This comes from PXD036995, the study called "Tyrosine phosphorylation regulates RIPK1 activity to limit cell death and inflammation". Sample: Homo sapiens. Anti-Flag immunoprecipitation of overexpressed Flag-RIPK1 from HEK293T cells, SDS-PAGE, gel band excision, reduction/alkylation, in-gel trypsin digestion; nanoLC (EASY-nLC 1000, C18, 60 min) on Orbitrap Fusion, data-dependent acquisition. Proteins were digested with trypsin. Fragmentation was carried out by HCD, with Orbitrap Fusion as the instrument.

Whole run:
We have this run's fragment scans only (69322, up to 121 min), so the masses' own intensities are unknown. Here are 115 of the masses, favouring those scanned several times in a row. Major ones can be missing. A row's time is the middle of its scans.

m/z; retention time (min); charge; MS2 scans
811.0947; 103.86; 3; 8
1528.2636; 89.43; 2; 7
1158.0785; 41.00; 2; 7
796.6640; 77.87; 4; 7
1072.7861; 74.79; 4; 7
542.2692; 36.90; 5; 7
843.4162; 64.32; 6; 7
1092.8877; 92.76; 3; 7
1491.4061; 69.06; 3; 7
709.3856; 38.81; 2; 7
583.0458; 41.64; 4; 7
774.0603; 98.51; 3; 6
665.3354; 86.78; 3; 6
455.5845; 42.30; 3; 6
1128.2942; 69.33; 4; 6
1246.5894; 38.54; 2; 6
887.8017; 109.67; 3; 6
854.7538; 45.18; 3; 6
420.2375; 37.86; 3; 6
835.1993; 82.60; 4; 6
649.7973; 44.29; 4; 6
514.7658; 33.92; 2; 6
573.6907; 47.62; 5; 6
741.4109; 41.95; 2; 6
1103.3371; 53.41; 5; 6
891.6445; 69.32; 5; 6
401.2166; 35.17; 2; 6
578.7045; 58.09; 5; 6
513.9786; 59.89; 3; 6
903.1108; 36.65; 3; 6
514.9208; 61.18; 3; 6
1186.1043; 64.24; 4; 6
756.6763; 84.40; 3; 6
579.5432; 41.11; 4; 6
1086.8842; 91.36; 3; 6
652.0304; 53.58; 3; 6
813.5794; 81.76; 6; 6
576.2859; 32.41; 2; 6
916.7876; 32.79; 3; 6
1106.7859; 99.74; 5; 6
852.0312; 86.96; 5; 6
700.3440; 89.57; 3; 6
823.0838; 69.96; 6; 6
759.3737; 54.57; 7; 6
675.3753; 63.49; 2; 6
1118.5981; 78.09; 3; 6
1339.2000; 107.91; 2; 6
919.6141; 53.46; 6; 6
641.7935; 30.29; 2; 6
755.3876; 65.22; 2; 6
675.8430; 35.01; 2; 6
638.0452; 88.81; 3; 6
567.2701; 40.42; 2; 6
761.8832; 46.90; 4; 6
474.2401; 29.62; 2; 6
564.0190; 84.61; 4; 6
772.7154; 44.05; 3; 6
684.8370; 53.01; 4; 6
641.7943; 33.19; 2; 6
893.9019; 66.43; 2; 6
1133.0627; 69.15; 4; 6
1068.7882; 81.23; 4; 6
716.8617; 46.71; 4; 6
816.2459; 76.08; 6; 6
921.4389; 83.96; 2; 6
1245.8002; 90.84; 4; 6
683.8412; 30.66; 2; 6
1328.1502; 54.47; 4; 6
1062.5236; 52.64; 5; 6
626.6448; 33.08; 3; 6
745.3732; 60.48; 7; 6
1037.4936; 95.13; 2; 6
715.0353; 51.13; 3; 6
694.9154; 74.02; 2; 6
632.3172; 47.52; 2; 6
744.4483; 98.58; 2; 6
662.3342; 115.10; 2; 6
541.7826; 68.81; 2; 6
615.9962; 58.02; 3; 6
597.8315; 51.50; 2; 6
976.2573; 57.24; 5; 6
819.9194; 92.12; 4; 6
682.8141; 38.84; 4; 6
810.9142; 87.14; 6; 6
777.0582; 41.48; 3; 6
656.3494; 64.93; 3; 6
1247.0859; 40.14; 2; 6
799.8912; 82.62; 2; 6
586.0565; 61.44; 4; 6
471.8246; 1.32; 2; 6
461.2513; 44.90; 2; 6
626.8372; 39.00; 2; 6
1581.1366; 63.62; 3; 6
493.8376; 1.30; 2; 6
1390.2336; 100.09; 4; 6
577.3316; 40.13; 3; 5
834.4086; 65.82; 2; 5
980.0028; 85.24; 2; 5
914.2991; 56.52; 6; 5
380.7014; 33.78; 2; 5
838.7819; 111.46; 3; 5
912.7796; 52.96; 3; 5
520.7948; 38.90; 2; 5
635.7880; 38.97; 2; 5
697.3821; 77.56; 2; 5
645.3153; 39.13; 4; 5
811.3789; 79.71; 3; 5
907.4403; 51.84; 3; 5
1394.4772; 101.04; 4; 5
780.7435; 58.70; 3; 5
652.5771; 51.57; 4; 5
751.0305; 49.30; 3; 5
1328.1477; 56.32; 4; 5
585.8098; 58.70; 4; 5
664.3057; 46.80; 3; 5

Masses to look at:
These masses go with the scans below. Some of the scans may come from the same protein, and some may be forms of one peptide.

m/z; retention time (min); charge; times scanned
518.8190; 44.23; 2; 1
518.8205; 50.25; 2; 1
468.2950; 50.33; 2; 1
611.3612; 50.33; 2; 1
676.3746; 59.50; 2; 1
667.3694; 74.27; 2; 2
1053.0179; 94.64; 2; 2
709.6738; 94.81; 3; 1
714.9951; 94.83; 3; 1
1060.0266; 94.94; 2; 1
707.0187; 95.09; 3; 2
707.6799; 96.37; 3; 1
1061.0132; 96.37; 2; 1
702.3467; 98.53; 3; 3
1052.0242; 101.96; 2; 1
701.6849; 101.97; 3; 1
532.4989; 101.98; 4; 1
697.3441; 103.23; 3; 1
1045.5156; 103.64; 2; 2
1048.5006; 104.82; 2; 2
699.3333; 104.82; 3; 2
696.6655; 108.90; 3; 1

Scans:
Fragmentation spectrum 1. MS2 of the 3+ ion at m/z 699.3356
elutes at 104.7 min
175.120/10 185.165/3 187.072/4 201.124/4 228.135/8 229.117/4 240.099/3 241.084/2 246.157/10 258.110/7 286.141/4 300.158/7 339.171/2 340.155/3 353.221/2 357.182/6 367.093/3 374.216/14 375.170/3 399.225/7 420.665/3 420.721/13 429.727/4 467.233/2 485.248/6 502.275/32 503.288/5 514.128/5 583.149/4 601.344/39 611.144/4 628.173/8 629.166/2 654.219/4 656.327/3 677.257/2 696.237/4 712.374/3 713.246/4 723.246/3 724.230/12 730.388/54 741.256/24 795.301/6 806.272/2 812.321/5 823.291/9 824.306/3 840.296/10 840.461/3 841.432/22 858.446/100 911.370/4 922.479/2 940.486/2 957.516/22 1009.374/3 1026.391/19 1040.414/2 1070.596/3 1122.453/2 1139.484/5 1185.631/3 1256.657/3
Match: SC[Trioxidation]QM[Oxidation]NLVADLVQEVQQAR
Estimated probability: 85%
Source protein: FAS-associated death domain protein (FADD, Q13158)
Ion assignments:
y1+: 175.120
int. AD: 187.072
int. DL-CO: 201.124
int. NL: 228.135
int. DL: 229.117
int. QE-H2O: 240.099
y2+: 246.157
int. QE: 258.110
int. VAD: 286.141
int. ADL: 300.158
b3+: 367.093
y3+: 374.216
int. M[Oxidation]NL: 375.170
int. LVAD: 399.225
y7-H2O++: 420.721
y7++: 429.727
y4-NH3+: 485.248
y4+: 502.275
b4+: 514.128
y5+: 601.344
b5-NH3+: 611.144
b5+: 628.173
b6-CH4SO+: 677.257
y6-H2O+: 712.374
b6-H2O+: 723.246
b6-NH3+: 724.230
y6+: 730.388
b6+: 741.256
b7-NH3+: 823.291
y7+: 858.446
b8+: 911.370
y8-NH3+: 940.486
y8+: 957.516
b9-NH3+: 1009.374
b9+: 1026.391
y9+: 1070.596
b10-NH3+: 1122.453
b10+: 1139.484
y10+: 1185.631
y11+: 1256.657

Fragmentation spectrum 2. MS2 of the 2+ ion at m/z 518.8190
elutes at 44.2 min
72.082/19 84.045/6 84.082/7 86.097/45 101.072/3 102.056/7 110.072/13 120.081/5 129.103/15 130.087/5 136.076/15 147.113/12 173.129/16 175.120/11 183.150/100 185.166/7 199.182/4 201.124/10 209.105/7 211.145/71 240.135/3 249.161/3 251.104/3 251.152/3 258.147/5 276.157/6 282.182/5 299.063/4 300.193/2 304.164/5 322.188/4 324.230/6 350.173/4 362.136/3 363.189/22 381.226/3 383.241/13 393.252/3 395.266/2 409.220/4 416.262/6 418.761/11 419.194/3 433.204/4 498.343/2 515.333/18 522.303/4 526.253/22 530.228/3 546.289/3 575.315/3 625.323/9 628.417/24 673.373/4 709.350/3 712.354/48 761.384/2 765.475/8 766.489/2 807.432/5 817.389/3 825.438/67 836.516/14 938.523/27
Match: TVAHLVGALR
Estimated probability: 99%
Source protein: FAS-associated death domain protein (FADD, Q13158)
Ion assignments:
immonium V: 72.082
immonium L/I: 86.097
immonium H: 110.072
a2+: 173.129
y1+: 175.120
b2+: 201.124
int. AHL: 322.188
a4+: 381.226
y7++: 383.241
b4+: 409.220
y4+: 416.262
y8++: 418.761
y5+: 515.333
b5+: 522.303
y6+: 628.417
y7+: 765.475
y8+: 836.516

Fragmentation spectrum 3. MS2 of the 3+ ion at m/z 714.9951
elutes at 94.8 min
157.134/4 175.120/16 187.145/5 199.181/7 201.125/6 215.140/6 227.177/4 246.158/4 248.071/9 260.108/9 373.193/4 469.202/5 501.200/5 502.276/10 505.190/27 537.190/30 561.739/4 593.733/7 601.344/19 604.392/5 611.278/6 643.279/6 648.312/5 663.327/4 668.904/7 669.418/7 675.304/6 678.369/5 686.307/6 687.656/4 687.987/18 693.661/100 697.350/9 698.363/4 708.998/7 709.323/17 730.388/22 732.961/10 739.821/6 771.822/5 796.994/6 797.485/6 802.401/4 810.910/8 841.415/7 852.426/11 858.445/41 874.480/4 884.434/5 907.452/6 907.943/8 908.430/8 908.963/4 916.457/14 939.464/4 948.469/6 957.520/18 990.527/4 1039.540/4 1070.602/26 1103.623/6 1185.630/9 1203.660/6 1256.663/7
Match: none found

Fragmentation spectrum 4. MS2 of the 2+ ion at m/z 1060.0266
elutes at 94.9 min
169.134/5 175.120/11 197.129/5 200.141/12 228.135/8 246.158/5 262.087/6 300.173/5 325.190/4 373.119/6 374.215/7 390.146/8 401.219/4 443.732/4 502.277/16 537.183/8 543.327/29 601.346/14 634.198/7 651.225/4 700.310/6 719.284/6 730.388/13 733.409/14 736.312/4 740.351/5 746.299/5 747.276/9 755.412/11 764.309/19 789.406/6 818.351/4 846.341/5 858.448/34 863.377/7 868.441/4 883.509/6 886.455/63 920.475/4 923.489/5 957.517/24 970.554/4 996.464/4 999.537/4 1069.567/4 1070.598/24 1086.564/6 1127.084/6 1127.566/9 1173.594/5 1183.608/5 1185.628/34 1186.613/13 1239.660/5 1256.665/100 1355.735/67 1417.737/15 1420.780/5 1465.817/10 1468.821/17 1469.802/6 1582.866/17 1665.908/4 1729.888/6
Against scan 1, the neutral mass is about 23.05 Da heavier. The peaks in common include scan 1's y4+, y5+, y6+, y7+, y8+, y9+, y10+ and y11+. Shifted by that mass: that scan's b3+ to 390.146, b4+ to 537.183, b5+ to 651.225, b6+ to 764.309.
Match: SC[Propionamide]QM[Oxidation]NLVADLVQEVQQAR
Estimated probability: 75%
Source protein: FAS-associated death domain protein (FADD, Q13158), if the peptide is right
Ion assignments:
y1+: 175.120
int. NL-CO: 200.141
int. NL: 228.135
y2+: 246.158
b2+: 262.087
b3-NH3+: 373.119
y3+: 374.215
b3+: 390.146
y4+: 502.277
b4+: 537.183
y5+: 601.346
b5-NH3+: 634.198
b5+: 651.225
b6-CH4SO+: 700.310
y6+: 730.388
a6+: 736.312
b6-H2O+: 746.299
b6+: 764.309
y7+: 858.448
b7+: 863.377
y16-H2O++: 920.475
y8+: 957.517
y9+: 1070.598
y10+: 1185.628
y11+: 1256.665
y12+: 1355.735
y13+: 1468.821
y14+: 1582.866
y15-CH4SO+: 1665.908
y15+: 1729.888

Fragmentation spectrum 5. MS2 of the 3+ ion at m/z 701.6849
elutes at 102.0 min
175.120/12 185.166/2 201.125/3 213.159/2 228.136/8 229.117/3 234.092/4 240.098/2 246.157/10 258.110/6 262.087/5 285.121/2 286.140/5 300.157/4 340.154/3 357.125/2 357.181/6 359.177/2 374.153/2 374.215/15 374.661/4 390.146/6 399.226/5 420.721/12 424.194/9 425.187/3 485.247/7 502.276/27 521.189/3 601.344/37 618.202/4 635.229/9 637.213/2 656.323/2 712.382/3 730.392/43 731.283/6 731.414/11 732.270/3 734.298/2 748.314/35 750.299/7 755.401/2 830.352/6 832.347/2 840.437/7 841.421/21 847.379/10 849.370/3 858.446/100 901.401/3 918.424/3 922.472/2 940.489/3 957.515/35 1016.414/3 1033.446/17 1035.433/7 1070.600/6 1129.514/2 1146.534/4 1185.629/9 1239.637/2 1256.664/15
Compared with scan 1, this peptide measures about 7.05 Da heavier. The peaks in common include scan 1's y4+, y5+, y6+, y7+, y8+, y9+, y10+ and y11+. Shifted by that mass: that scan's b4+ to 521.189, b5+ to 635.229, b6+ to 748.314, b8+ to 918.424, b9+ to 1033.446.
Match: SC[Propionamide]QMNLVADLVQEVQQAR
Estimated probability: 75%
Source protein: FAS-associated death domain protein (FADD, Q13158), if the peptide is right
Ion assignments:
y1+: 175.120
int. LV-CO: 185.166
int. DL-CO: 201.125
int. LV: 213.159
int. NL: 228.136
int. DL: 229.117
a2+: 234.092
int. QE-H2O: 240.098
y2+: 246.157
int. QE: 258.110
b2+: 262.087
int. VAD: 286.140
int. ADL: 300.157
int. VQE: 357.181
int. MNL: 359.177
int. QMN: 374.153
y3+: 374.215
b3+: 390.146
int. LVAD: 399.226
y7-H2O++: 420.721
y4-NH3+: 485.247
y4+: 502.276
b4+: 521.189
y5+: 601.344
b5-NH3+: 618.202
b5+: 635.229
y6-H2O+: 712.382
y6+: 730.392
b6-NH3+: 731.283
b6+: 748.314
b7-NH3+: 830.352
y7-H2O+: 840.437
y7-NH3+: 841.421
b7+: 847.379
y7+: 858.446
b8-NH3+: 901.401
b8+: 918.424
y8-NH3+: 940.489
y8+: 957.515
b9-NH3+: 1016.414
b9+: 1033.446
y9+: 1070.600
b10-NH3+: 1129.514
b10+: 1146.534
y10+: 1185.629
y11-NH3+: 1239.637
y11+: 1256.664

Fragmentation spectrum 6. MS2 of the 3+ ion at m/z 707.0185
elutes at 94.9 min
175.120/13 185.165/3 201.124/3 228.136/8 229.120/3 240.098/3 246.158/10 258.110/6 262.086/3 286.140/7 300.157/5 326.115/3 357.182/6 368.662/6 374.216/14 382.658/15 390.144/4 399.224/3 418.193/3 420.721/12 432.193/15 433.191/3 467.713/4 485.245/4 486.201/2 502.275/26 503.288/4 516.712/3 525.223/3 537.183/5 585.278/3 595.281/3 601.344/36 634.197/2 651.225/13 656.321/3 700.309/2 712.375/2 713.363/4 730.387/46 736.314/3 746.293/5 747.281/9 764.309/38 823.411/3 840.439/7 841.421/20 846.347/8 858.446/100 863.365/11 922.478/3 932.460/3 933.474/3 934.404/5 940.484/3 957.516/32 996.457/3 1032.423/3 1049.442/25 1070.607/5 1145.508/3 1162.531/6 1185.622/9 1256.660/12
Compared with scan 1, this peptide measures about 23.05 Da heavier. The peaks in common include that scan's y4+, y5+, y6+, y7+, y8+, y9+, y10+ and y11+. Shifted by that mass: that scan's b3+ to 390.144, b4+ to 537.183, b5+ to 651.225, b6+ to 764.309, b9+ to 1049.442.
Match: SC[Propionamide]QM[Oxidation]NLVADLVQEVQQAR
Estimated probability: 75%
Source protein: FAS-associated death domain protein (FADD, Q13158), if the peptide is right
Ion assignments:
y1+: 175.120
int. DL-CO: 201.124
int. NL: 228.136
int. DL: 229.120
int. QE-H2O: 240.098
y2+: 246.158
int. QE: 258.110
b2+: 262.086
int. VAD: 286.140
int. ADL: 300.157
y3+: 374.216
b3+: 390.144
int. LVAD: 399.224
y7-H2O++: 420.721
y4-NH3+: 485.245
y4+: 502.275
b4+: 537.183
y5+: 601.344
b5-NH3+: 634.197
b5+: 651.225
b6-CH4SO+: 700.309
y6-H2O+: 712.375
y6-NH3+: 713.363
y6+: 730.387
a6+: 736.314
b6-H2O+: 746.293
b6-NH3+: 747.281
b6+: 764.309
y7-H2O+: 840.439
y7-NH3+: 841.421
b7-NH3+: 846.347
y7+: 858.446
y8-NH3+: 940.484
y8+: 957.516
b9-NH3+: 1032.423
b9+: 1049.442
y9+: 1070.607
b10-NH3+: 1145.508
b10+: 1162.531
y10+: 1185.622
y11+: 1256.660

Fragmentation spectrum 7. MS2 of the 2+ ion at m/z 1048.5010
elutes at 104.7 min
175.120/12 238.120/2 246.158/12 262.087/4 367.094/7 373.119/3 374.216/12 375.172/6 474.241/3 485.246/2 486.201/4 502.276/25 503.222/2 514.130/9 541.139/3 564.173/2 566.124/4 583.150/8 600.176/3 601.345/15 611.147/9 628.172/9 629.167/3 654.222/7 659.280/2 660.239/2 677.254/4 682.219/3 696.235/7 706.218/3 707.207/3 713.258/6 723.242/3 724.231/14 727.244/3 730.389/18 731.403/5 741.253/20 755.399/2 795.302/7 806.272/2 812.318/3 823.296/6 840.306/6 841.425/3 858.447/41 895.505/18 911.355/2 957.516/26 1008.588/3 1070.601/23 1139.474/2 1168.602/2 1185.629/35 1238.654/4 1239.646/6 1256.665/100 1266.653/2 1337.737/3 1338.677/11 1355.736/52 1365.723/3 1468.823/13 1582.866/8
Same neutral mass as scan 1, at another charge and at about the same time. Shared peaks include scan 1's y4+, y5+, y6+, y7+, y8+, y9+, y10+ and y11+.
Match: SC[Trioxidation]QM[Oxidation]NLVADLVQEVQQAR
Estimated probability: 85%
Source protein: FAS-associated death domain protein (FADD, Q13158)
Ion assignments:
y1+: 175.120
y2+: 246.158
int. M[Oxidation]N: 262.087
b3+: 367.094
y3+: 374.216
int. M[Oxidation]NL: 375.172
int. M[Oxidation]NLV: 474.241
y4-NH3+: 485.246
y4+: 502.276
b4+: 514.130
int. C[Trioxidation]QM[Oxidation]N: 541.139
b5-CH4SO+: 564.173
a5+: 600.176
y5+: 601.345
b5-NH3+: 611.147
b5+: 628.172
b6-CH4SO+: 677.254
a6+: 713.258
b6-H2O+: 723.242
b6-NH3+: 724.231
y6+: 730.389
b6+: 741.253
b7-NH3+: 823.296
y7-NH3+: 841.425
y7+: 858.447
y8+: 957.516
y9+: 1070.601
b10+: 1139.474
y10-NH3+: 1168.602
y10+: 1185.629
y11-H2O+: 1238.654
y11-NH3+: 1239.646
y11+: 1256.665
y12+: 1355.736
y13+: 1468.823
y14+: 1582.866

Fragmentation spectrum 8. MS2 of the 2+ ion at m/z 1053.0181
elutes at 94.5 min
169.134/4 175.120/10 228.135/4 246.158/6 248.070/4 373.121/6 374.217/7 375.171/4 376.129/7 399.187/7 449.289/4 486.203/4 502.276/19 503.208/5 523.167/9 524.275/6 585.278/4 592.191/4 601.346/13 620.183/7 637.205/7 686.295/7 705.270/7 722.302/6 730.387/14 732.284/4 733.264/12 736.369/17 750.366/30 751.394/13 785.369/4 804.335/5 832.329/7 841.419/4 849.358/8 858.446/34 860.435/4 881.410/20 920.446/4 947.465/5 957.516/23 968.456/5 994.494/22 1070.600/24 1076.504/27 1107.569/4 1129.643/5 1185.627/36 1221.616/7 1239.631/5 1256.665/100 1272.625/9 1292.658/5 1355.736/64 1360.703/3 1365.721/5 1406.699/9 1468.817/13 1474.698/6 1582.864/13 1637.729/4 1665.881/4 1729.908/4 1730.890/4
Against scan 7, the neutral mass is about 9.03 Da heavier. Shared peaks include that scan's y7+, y8+, y9+, y10+, y11+, y12+, y13+ and y14+. Shifted by that mass: that scan's b3+ to 376.129, b4+ to 523.167, b5+ to 637.205.
Match: SC[Carbamidomethyl]QM[Oxidation]NLVADLVQEVQQAR
Estimated probability: 99%
Source protein: FAS-associated death domain protein (FADD, Q13158)
Ion assignments:
y1+: 175.120
int. NL: 228.135
y2+: 246.158
b2+: 248.070
y3+: 374.217
int. M[Oxidation]NL: 375.171
b3+: 376.129
y4+: 502.276
b4+: 523.167
y5+: 601.346
b5-NH3+: 620.183
b5+: 637.205
b6-CH4SO+: 686.295
y6+: 730.387
b6-H2O+: 732.284
b6-NH3+: 733.264
b7-CH4SO+: 785.369
b7-NH3+: 832.329
y7-NH3+: 841.419
b7+: 849.358
y7+: 858.446
y8+: 957.516
y9+: 1070.600
y10+: 1185.627
y11-NH3+: 1239.631
y11+: 1256.665
y12+: 1355.736
y13+: 1468.817
y14+: 1582.864
y15+: 1729.908

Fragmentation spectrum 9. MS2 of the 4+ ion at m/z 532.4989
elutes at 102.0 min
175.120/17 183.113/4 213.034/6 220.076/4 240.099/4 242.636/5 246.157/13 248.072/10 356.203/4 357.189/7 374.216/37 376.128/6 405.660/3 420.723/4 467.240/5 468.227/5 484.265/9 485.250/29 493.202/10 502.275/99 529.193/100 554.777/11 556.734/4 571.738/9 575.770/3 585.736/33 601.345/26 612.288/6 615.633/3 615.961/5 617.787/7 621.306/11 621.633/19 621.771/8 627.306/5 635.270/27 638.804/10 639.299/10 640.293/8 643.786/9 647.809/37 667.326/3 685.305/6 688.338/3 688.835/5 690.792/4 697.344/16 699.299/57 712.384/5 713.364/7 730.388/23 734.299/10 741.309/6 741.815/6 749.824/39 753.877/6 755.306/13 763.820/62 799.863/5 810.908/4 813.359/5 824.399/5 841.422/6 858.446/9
Relative to scan 8, the neutral mass is about 21.94 Da heavier. Recurring here: that scan's b3+, y1+, y2+, y3+, y4+, y5+, y6+ and y7+.
Match: SC[Carbamidomethyl]QMNLVADLVQEVQQAR with a calcium ion in place of two protons (+37.947 Da); the site is not settled
Estimated probability: 90%
Source protein: FAS-associated death domain protein (FADD, Q13158)
Ion assignments:
y1+: 175.120
a2+: 220.076
y2+: 246.157
b2+: 248.072
y3-H2O+: 356.203
y3-NH3+: 357.189
y3+: 374.216
b3+: 376.128
y7-H2O++: 420.723
y4-H2O+: 484.265
y4-NH3+: 485.250
y4+: 502.275
y5+: 601.345
y10++: 612.288
y11-H2O++: 638.804
y11-NH3++: 639.299
y11++: 647.809
y12-H2O++: 688.338
y12-NH3++: 688.835
y12++: 697.344
y6-NH3+: 713.364
y6+: 730.388
b6+: 734.299
y14++: 810.908
y7-NH3+: 841.422
y7+: 858.446

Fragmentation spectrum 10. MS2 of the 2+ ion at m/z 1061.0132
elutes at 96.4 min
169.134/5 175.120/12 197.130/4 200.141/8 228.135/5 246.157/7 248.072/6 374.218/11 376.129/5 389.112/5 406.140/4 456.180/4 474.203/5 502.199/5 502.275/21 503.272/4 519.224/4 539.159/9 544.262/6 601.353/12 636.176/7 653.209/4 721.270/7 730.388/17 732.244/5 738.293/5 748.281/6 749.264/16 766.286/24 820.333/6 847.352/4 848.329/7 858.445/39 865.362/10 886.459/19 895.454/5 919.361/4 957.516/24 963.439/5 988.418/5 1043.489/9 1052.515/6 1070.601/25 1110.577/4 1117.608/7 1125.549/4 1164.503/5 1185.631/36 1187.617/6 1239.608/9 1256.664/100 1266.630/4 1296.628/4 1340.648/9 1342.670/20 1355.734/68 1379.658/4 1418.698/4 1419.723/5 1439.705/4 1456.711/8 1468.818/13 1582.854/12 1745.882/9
Against scan 9, this peptide measures about 5.95 Da lighter. Recurring here: that scan's b3+, y1+, y2+, y3+, y4+, y5+, y6+ and y7+.
Match: SC[Carbamidomethyl]QM[Dioxidation]NLVADLVQEVQQAR
Estimated probability: 90%
Source protein: FAS-associated death domain protein (FADD, Q13158)
Ion assignments:
y1+: 175.120
int. NL-CO: 200.141
int. NL: 228.135
y2+: 246.157
b2+: 248.072
y3+: 374.218
b3+: 376.129
int. QM[Dioxidation]N: 406.140
y4+: 502.275
int. QM[Dioxidation]NL: 519.224
b4+: 539.159
y5+: 601.353
b5-NH3+: 636.176
b5+: 653.209
y6+: 730.388
a6+: 738.293
b6-H2O+: 748.281
b6-NH3+: 749.264
b6+: 766.286
b7-H2O+: 847.352
b7-NH3+: 848.329
y7+: 858.445
b7+: 865.362
b8-NH3+: 919.361
y8+: 957.516
y9+: 1070.601
b10+: 1164.503
y10+: 1185.631
y11+: 1256.664
y12+: 1355.734
y13+: 1468.818
y14+: 1582.854
y15+: 1745.882

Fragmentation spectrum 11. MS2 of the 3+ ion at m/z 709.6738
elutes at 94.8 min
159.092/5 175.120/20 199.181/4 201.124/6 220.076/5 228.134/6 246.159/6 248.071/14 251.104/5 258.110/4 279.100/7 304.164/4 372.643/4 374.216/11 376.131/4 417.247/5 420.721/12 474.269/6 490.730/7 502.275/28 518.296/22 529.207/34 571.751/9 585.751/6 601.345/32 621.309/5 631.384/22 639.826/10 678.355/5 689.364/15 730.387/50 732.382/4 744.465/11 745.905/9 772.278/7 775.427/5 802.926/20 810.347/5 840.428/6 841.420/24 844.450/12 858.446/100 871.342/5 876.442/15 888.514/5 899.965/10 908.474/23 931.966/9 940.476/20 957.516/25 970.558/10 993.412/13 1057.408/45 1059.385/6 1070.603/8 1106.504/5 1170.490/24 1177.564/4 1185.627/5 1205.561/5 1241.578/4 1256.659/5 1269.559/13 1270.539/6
Match: no reliable match

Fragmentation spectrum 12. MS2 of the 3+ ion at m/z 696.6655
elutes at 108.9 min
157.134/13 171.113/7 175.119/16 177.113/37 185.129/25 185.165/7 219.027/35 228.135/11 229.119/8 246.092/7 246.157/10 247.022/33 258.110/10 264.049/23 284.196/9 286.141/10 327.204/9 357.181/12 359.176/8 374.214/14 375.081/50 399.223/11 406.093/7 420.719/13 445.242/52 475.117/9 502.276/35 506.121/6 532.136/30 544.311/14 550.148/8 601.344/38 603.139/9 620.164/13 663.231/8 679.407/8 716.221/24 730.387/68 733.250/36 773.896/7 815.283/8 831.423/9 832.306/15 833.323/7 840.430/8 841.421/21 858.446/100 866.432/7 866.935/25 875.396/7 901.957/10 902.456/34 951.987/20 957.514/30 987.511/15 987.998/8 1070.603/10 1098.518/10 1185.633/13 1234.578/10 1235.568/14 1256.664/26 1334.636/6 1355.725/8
Match: SC[Carbamidomethyl]QM[Oxidation]N[Ammonia-loss]LVADLVQEVQQAR
Estimated probability: 40%
Also possible: SC[Carbamidomethyl]Q[Ammonia-loss]M[Oxidation]NLVADLVQEVQQAR (30%)
Too few site-determining ions to place the modification firmly.
Source protein: FAS-associated death domain protein (FADD, Q13158), if the peptide is right
Ion assignments for the leading candidate:
y1+: 175.119
y2+: 246.157
int. LVA: 284.196
int. VAD: 286.141
y6-NH3++: 357.181
y3+: 374.214
int. LVAD: 399.223
y7-H2O++: 420.719
y4+: 502.276
y5+: 601.344
y6+: 730.387
y7-H2O+: 840.430
y7-NH3+: 841.421
y7+: 858.446
y8+: 957.514
y9+: 1070.603
y10+: 1185.633
y11+: 1256.664
y12+: 1355.725

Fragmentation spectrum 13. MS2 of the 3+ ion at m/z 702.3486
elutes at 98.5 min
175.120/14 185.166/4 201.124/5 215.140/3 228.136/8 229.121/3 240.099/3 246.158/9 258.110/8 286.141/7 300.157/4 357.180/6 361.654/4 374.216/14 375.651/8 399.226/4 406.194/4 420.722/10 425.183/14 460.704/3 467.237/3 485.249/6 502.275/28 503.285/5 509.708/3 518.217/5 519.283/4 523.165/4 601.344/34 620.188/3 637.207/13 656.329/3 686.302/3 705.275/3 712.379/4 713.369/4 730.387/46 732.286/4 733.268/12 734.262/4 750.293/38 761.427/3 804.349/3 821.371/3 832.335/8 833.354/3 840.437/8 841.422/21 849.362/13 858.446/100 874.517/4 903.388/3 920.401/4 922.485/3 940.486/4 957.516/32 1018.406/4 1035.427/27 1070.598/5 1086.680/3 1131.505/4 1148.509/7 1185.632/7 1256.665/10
Same neutral mass as scan 8, in a different charge state, but 4 min later. Recurring here: that scan's y4+, y5+, y6+, y7+, y8+, y9+, y10+ and y11+.
Match: SC[Carbamidomethyl]QM[Oxidation]NLVADLVQEVQQAR
Estimated probability: 99%
Source protein: FAS-associated death domain protein (FADD, Q13158)
Ion assignments:
y1+: 175.120
int. DL-CO: 201.124
int. NL: 228.136
int. DL: 229.121
int. QE-H2O: 240.099
y2+: 246.158
int. QE: 258.110
int. VAD: 286.141
int. ADL: 300.157
y6-NH3++: 357.180
y3+: 374.216
int. LVAD: 399.226
y7-H2O++: 420.722
y4-NH3+: 485.249
y4+: 502.275
b4+: 523.165
y5+: 601.344
b5-NH3+: 620.188
b5+: 637.207
y6-H2O+: 712.379
y6+: 730.387
b6-H2O+: 732.286
b6-NH3+: 733.268
b6+: 750.293
a7+: 821.371
b7-NH3+: 832.335
y7-H2O+: 840.437
y7-NH3+: 841.422
b7+: 849.362
y7+: 858.446
b8+: 920.401
y8-NH3+: 940.486
y8+: 957.516
b9-NH3+: 1018.406
b9+: 1035.427
y9+: 1070.598
b10+: 1148.509
y10+: 1185.632
y11+: 1256.665

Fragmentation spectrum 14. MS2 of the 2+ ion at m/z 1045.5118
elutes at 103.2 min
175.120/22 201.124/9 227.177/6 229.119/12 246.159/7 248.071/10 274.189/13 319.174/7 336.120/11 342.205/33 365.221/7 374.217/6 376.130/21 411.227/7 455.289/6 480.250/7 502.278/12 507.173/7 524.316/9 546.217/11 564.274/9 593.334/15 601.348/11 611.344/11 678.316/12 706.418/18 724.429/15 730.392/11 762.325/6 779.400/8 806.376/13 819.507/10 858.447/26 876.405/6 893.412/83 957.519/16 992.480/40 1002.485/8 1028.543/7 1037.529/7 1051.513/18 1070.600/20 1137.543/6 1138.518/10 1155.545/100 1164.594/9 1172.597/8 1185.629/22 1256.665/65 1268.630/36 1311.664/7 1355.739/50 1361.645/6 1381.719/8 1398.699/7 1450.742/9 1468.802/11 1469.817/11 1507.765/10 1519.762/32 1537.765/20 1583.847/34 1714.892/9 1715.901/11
Relative to scan 8, the neutral mass is about 15.01 Da lighter. Recurring here: that scan's y5+, y6+, y7+, y8+, y9+, y10+, y11+ and y12+. Moved by the same mass: scan 8's y15+ to 1714.892.
Match: SC[Carbamidomethyl]QMN[Deamidated]LVADLVQEVQQAR
Estimated probability: 98%
Source protein: FAS-associated death domain protein (FADD, Q13158)
Ion assignments:
y1+: 175.120
y2+: 246.159
b2+: 248.071
y3+: 374.217
b3+: 376.130
y4+: 502.278
b4+: 507.173
y5+: 601.348
y6+: 730.392
y7+: 858.447
y8+: 957.519
y9+: 1070.600
y10+: 1185.629
y11+: 1256.665
y12+: 1355.739
y14+: 1583.847
y15+: 1714.892
y15+ 13C: 1715.901

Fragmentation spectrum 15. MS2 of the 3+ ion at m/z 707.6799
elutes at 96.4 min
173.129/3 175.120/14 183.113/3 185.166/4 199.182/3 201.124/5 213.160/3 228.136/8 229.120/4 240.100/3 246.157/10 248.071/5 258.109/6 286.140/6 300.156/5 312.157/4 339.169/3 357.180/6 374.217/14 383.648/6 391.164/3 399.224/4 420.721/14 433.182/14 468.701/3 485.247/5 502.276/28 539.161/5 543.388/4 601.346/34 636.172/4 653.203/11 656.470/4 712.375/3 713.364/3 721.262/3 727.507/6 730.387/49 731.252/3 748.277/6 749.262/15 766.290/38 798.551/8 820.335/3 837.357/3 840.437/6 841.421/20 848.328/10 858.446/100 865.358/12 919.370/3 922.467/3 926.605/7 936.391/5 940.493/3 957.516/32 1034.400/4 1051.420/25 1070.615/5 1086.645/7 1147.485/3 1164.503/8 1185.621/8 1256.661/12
The same neutral mass as scan 10, in a different charge state and at about the same time. The peaks in common include scan 10's y3+, y4+, y5+, y6+, y7+, y8+, y10+ and y11+.
Match: SC[Carbamidomethyl]QM[Dioxidation]NLVADLVQEVQQAR
Estimated probability: 90%
Source protein: FAS-associated death domain protein (FADD, Q13158)
Ion assignments:
y1+: 175.120
int. LV-CO: 185.166
int. DL-CO: 201.124
int. LV: 213.160
int. NL: 228.136
int. DL: 229.120
int. QE-H2O: 240.100
y2+: 246.157
b2+: 248.071
int. QE: 258.109
int. VAD: 286.140
int. ADL: 300.156
y6-NH3++: 357.180
y3+: 374.217
int. M[Dioxidation]NL: 391.164
int. LVAD: 399.224
y7-H2O++: 420.721
y4-NH3+: 485.247
y4+: 502.276
b4+: 539.161
y5+: 601.346
b5-NH3+: 636.172
b5+: 653.203
y6-H2O+: 712.375
y6-NH3+: 713.364
y6+: 730.387
b6-H2O+: 748.277
b6-NH3+: 749.262
b6+: 766.290
a7+: 837.357
y7-H2O+: 840.437
y7-NH3+: 841.421
b7-NH3+: 848.328
y7+: 858.446
b7+: 865.358
b8-NH3+: 919.370
b8+: 936.391
y8-NH3+: 940.493
y8+: 957.516
b9-NH3+: 1034.400
b9+: 1051.420
b10-NH3+: 1147.485
b10+: 1164.503
y10+: 1185.621
y11+: 1256.661

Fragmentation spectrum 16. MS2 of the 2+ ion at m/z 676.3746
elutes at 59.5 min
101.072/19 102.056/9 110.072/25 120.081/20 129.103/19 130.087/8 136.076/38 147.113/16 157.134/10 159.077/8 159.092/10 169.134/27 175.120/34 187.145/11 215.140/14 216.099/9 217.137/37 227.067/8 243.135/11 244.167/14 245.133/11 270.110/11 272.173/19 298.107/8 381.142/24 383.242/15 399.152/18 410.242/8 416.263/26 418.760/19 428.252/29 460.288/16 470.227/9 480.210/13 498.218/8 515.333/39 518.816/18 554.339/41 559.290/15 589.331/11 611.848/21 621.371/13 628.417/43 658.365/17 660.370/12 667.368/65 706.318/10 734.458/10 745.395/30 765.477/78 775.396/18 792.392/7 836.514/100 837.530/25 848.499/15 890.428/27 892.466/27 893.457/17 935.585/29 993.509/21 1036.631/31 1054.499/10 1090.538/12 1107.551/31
Compared with scan 2, the neutral mass is about 315.11 Da heavier. Shared peaks include scan 2's y1+, y4+, y5+, y6+, y7+, y7++, y8+ and y8++.
Match: EN[Deamidated]ATVAHLVGALR
Estimated probability: 99%
Source protein: FAS-associated death domain protein (FADD, Q13158)
Ion assignments:
a1+: 102.056
immonium H: 110.072
y1+: 175.120
b2-H2O+: 227.067
b3-H2O+: 298.107
y7++: 383.242
b4-H2O+: 399.152
y4+: 416.263
y8++: 418.760
b5-H2O+: 498.218
y5+: 515.333
y10++: 518.816
y11++: 554.339
y12++: 611.848
y6+: 628.417
parent-H2O++: 667.368
b7-H2O+: 706.318
y7+: 765.477
y8+: 836.514
y9+: 935.585
b10+: 993.509
y10+: 1036.631

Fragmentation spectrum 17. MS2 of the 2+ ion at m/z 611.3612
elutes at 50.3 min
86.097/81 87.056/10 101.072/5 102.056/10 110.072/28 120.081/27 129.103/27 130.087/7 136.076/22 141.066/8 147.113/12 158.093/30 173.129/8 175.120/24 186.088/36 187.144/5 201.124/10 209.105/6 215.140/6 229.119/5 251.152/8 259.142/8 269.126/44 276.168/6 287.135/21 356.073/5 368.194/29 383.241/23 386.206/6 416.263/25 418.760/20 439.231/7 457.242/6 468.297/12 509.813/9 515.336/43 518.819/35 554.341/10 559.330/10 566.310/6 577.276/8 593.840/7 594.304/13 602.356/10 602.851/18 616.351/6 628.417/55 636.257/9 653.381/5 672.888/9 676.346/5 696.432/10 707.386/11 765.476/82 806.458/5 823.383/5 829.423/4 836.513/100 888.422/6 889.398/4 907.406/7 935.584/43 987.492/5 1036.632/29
Relative to scan 2, the neutral mass is about 185.08 Da heavier. Shared peaks include that scan's y1+, y4+, y5+, y6+, y7+, y7++, y8+ and y8++. Shifted by that mass: that scan's b2+ to 386.206 (b4+ here), b4+ to 594.304 (b6+ here), b5+ to 707.386 (b7+ here).
Match: NATVAHLVGALR
Estimated probability: 99%
Source protein: FAS-associated death domain protein (FADD, Q13158)
Ion assignments:
immonium L/I: 86.097
a1+: 87.056
immonium H: 110.072
a2+: 158.093
int. TV-CO: 173.129
y1+: 175.120
b2+: 186.088
int. TV: 201.124
int. AH: 209.105
int. HL: 251.152
a3+: 259.142
b3-H2O+: 269.126
b3+: 287.135
b4-H2O+: 368.194
y7++: 383.241
b4+: 386.206
y4+: 416.263
y8++: 418.760
b5-H2O+: 439.231
b5+: 457.242
y9++: 468.297
y10-H2O++: 509.813
y5+: 515.336
y10++: 518.819
y11++: 554.341
a6+: 566.310
b6-NH3+: 577.276
b6+: 594.304
parent-H2O++: 602.356
parent-NH3++: 602.851
y6+: 628.417
b7+: 707.386
y7+: 765.476
b8+: 806.458
y8+: 836.513
y9+: 935.584
y10+: 1036.632

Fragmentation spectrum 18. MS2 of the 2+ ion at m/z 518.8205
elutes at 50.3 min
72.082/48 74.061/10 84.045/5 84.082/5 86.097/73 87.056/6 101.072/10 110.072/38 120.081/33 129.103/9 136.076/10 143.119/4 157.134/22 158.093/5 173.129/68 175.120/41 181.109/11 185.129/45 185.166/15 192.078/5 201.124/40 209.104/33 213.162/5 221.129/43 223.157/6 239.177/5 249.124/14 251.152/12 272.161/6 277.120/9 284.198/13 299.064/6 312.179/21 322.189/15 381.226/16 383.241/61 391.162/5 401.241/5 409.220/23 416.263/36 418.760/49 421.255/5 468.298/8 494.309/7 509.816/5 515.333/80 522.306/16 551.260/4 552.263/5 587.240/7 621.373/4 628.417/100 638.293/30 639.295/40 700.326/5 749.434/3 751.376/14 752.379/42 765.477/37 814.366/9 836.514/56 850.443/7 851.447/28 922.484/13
Same precursor as scan 2, but 6 min later. Shared peaks include that scan's y1+, y4+, y5+, y6+, y7+, y7++, y8+ and y8++.
Match: TVAHLVGALR
Estimated probability: 99%
Source protein: FAS-associated death domain protein (FADD, Q13158)
Ion assignments:
immonium V: 72.082
a1+: 74.061
immonium L/I: 86.097
immonium H: 110.072
int. AL-CO: 157.134
y1-NH3+: 158.093
a2+: 173.129
y1+: 175.120
int. AH-CO: 181.109
int. AL: 185.129
int. LV-CO: 185.166
b2+: 201.124
int. AH: 209.104
int. LV: 213.162
int. HL-CO: 223.157
int. HL: 251.152
b3+: 272.161
int. AHL: 322.189
a4+: 381.226
y7++: 383.241
b4+: 409.220
y4+: 416.263
y8++: 418.760
int. VAHL: 421.255
y9++: 468.298
a5+: 494.309
parent-H2O++: 509.816
y5+: 515.333
b5+: 522.306
b6+: 621.373
y6+: 628.417
b8+: 749.434
y7+: 765.477
y8+: 836.514

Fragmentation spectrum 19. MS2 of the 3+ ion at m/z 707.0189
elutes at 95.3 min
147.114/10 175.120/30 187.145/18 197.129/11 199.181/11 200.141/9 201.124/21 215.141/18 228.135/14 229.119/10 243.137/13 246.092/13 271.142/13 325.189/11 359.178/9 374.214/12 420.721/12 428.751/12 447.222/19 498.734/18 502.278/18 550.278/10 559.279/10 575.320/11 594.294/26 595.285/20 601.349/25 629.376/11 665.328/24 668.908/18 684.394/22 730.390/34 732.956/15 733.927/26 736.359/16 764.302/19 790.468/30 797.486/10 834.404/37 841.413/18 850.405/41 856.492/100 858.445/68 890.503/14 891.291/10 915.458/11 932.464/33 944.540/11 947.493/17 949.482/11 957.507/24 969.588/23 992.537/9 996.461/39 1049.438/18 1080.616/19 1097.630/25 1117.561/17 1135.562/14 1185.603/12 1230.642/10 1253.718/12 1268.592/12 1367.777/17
Compared with scan 13, the neutral mass is about 14.01 Da heavier. The peaks in common include scan 13's y1+, y3+, y4+, y5+, y6+, y7+ and y8+. Shifted by that mass: scan 13's b6+ to 764.302, b9+ to 1049.438.
Match: SC[Propionamide]QM[Oxidation]NLVADLVQEVQQAR
Estimated probability: 70%
Source protein: FAS-associated death domain protein (FADD, Q13158), if the peptide is right
Ion assignments:
y1+: 175.120
y3+: 374.214
y7-H2O++: 420.721
y4+: 502.278
y5+: 601.349
y6+: 730.390
b6+: 764.302
y7-NH3+: 841.413
y7+: 858.445
y8+: 957.507
b9+: 1049.438
y10+: 1185.603

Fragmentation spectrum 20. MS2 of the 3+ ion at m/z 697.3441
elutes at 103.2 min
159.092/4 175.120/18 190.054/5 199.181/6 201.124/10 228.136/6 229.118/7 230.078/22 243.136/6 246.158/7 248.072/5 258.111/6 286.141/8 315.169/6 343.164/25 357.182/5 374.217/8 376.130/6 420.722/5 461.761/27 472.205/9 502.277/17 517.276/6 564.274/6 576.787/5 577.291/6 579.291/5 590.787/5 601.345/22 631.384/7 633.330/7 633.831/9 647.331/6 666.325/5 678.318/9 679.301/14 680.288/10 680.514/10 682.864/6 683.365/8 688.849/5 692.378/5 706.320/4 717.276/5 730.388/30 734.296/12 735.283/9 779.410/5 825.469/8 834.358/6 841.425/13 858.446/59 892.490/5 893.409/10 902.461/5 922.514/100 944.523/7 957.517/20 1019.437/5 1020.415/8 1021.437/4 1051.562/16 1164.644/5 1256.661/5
The same neutral mass as scan 14, at another charge and at about the same time. Recurring here: that scan's y2+, y3+, y4+, y5+, y6+, y7+, y8+ and y11+.
Match: SC[Carbamidomethyl]QMN[Deamidated]LVADLVQEVQQAR
Estimated probability: 90%
Source protein: FAS-associated death domain protein (FADD, Q13158)
Ion assignments:
y1+: 175.120
y2+: 246.158
b2+: 248.072
int. VAD: 286.141
y6-NH3++: 357.182
y3+: 374.217
b3+: 376.130
y7-H2O++: 420.722
y4+: 502.277
y5+: 601.345
b6-H2O+: 717.276
y6+: 730.388
b6+: 735.283
b7+: 834.358
y7-NH3+: 841.425
y7+: 858.446
y8+: 957.517
b9+: 1020.415
y11+: 1256.661

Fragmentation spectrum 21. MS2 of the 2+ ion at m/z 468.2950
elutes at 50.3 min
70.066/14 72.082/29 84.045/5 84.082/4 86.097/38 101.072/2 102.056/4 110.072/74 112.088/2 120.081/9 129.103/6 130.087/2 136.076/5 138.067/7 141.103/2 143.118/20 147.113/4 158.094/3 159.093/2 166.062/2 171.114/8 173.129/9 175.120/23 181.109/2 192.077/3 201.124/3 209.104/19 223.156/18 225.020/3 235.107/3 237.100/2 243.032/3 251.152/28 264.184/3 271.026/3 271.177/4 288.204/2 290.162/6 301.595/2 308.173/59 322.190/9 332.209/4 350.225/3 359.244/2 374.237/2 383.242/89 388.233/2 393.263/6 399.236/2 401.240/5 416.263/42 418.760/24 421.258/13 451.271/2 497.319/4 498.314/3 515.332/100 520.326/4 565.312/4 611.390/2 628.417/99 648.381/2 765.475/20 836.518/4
Compared with scan 2, this peptide measures about 101.05 Da lighter. Shared peaks include scan 2's y1+, y4+, y5+, y6+, y7+, y7++, y8+ and y8++. Moved by the same mass: scan 2's b4+ to 308.173 (b3+ here), b5+ to 421.258 (b4+ here).
Match: VAHLVGALR
Estimated probability: 99%
Source protein: FAS-associated death domain protein (FADD, Q13158)
Ion assignments:
immonium V: 72.082
immonium L/I: 86.097
immonium H: 110.072
immonium R-NH3: 112.088
a2+: 143.118
y1-NH3+: 158.094
b2+: 171.114
y1+: 175.120
int. AH-CO: 181.109
int. AH: 209.104
int. HL-CO: 223.156
int. HL: 251.152
y2-NH3+: 271.177
y2+: 288.204
b3-H2O+: 290.162
b3+: 308.173
int. AHL: 322.190
y3+: 359.244
y7++: 383.242
a4+: 393.263
y4-NH3+: 399.236
y4+: 416.263
y8++: 418.760
b4+: 421.258
y5+: 515.332
b5+: 520.326
y6-NH3+: 611.390
y6+: 628.417
b7+: 648.381
y7+: 765.475
y8+: 836.518

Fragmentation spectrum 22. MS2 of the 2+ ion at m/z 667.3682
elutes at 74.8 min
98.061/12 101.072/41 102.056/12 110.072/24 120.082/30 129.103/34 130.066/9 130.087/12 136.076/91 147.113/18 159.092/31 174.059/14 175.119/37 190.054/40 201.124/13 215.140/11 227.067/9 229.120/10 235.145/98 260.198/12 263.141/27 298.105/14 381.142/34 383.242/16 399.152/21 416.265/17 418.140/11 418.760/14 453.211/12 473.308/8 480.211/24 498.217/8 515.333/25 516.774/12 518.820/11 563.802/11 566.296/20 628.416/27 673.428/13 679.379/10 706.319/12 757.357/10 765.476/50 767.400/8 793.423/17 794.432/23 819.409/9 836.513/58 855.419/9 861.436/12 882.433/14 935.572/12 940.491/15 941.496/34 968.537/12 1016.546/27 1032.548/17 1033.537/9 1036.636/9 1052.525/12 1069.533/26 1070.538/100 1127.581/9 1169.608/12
Compared with scan 16, the neutral mass is about 18.01 Da lighter. Shared peaks include that scan's y5+, y6+, y7+, y7++, y8+, y8++, y10+ and y10++.
Match: EN[Ammonia-loss]ATVAHLVGALR
Estimated probability: 70%
Source protein: FAS-associated death domain protein (FADD, Q13158), if the peptide is right
Ion assignments:
a1+: 102.056
immonium H: 110.072
y1+: 175.119
b2+: 227.067
b3+: 298.105
b4-H2O+: 381.142
y7++: 383.242
b4+: 399.152
y4+: 416.265
y8++: 418.760
b5-H2O+: 480.211
b5+: 498.217
y5+: 515.333
y10++: 518.820
y6+: 628.416
b7+: 706.319
y7+: 765.476
b8+: 819.409
y8+: 836.513
y10+: 1036.636

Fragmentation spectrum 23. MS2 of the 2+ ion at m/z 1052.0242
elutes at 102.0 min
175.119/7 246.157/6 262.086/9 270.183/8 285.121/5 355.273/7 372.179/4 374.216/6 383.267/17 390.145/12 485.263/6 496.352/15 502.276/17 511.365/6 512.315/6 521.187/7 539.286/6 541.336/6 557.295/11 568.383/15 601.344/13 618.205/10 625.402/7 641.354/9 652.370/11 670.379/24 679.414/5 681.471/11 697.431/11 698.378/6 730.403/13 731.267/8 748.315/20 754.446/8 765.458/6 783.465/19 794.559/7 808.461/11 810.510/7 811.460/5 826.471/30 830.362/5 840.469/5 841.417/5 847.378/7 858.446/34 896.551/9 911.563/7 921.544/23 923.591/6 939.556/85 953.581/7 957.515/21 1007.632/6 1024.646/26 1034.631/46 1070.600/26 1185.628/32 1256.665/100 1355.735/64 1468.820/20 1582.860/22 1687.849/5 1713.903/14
Against scan 8, this peptide measures about 1.99 Da lighter. Recurring here: that scan's y7+, y8+, y9+, y10+, y11+, y12+, y13+ and y14+. Shifted by that mass: that scan's b4+ to 521.187, b7+ to 847.378.
Match: SC[Propionamide]QMNLVADLVQEVQQAR
Estimated probability: 75%
Source protein: FAS-associated death domain protein (FADD, Q13158), if the peptide is right
Ion assignments:
y1+: 175.119
y2+: 246.157
b2+: 262.086
y3+: 374.216
b3+: 390.145
y4+: 502.276
b4+: 521.187
y5+: 601.344
b5-NH3+: 618.205
b6+: 748.315
b7-NH3+: 830.362
y7-NH3+: 841.417
b7+: 847.378
y7+: 858.446
y8+: 957.515
y9+: 1070.600
y10+: 1185.628
y11+: 1256.665
y12+: 1355.735
y13+: 1468.820
y14+: 1582.860
y15+: 1713.903

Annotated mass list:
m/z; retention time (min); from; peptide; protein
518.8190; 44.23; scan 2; TVAHLVGALR; FADD
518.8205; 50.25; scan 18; TVAHLVGALR; FADD
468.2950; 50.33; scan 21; VAHLVGALR; FADD
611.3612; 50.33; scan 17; NATVAHLVGALR; FADD
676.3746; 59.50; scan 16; EN[Deamidated]ATVAHLVGALR; FADD
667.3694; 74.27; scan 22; EN[Ammonia-loss]ATVAHLVGALR (uncertain); FADD, if the peptide is right
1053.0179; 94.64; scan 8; SC[Carbamidomethyl]QM[Oxidation]NLVADLVQEVQQAR; FADD
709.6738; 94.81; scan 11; unlabelled; -
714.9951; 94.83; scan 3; unlabelled; -
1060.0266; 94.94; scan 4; SC[Propionamide]QM[Oxidation]NLVADLVQEVQQAR (uncertain); FADD, if the peptide is right
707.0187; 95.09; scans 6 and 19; SC[Propionamide]QM[Oxidation]NLVADLVQEVQQAR (uncertain); FADD, if the peptide is right
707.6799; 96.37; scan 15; SC[Carbamidomethyl]QM[Dioxidation]NLVADLVQEVQQAR; FADD
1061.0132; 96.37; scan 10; SC[Carbamidomethyl]QM[Dioxidation]NLVADLVQEVQQAR; FADD
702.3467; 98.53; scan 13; SC[Carbamidomethyl]QM[Oxidation]NLVADLVQEVQQAR; FADD
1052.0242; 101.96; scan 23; SC[Propionamide]QMNLVADLVQEVQQAR (uncertain); FADD, if the peptide is right
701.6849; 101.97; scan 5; SC[Propionamide]QMNLVADLVQEVQQAR (uncertain); FADD, if the peptide is right
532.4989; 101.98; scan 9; SC[Carbamidomethyl]QMNLVADLVQEVQQAR with a calcium ion in place of two protons (+37.947 Da) (unlocalised); FADD
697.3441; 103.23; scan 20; SC[Carbamidomethyl]QMN[Deamidated]LVADLVQEVQQAR; FADD
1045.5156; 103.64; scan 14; SC[Carbamidomethyl]QMN[Deamidated]LVADLVQEVQQAR; FADD
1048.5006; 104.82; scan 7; SC[Trioxidation]QM[Oxidation]NLVADLVQEVQQAR; FADD
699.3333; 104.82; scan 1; SC[Trioxidation]QM[Oxidation]NLVADLVQEVQQAR; FADD
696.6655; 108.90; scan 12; SC[Carbamidomethyl]QM[Oxidation]N[Ammonia-loss]LVADLVQEVQQAR (only a guess); FADD, if the peptide is right

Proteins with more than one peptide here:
- Scans 1, 2, 7, 8, 9, 10, 13, 14, 15, 16, 17, 18, 20 and 21: 5 peptides of FAS-associated death domain protein (FADD, Q13158). These scans cover residues 154-184 of its 208 residues. Scans 4, 5, 6, 12, 19, 22 and 23 may belong here too.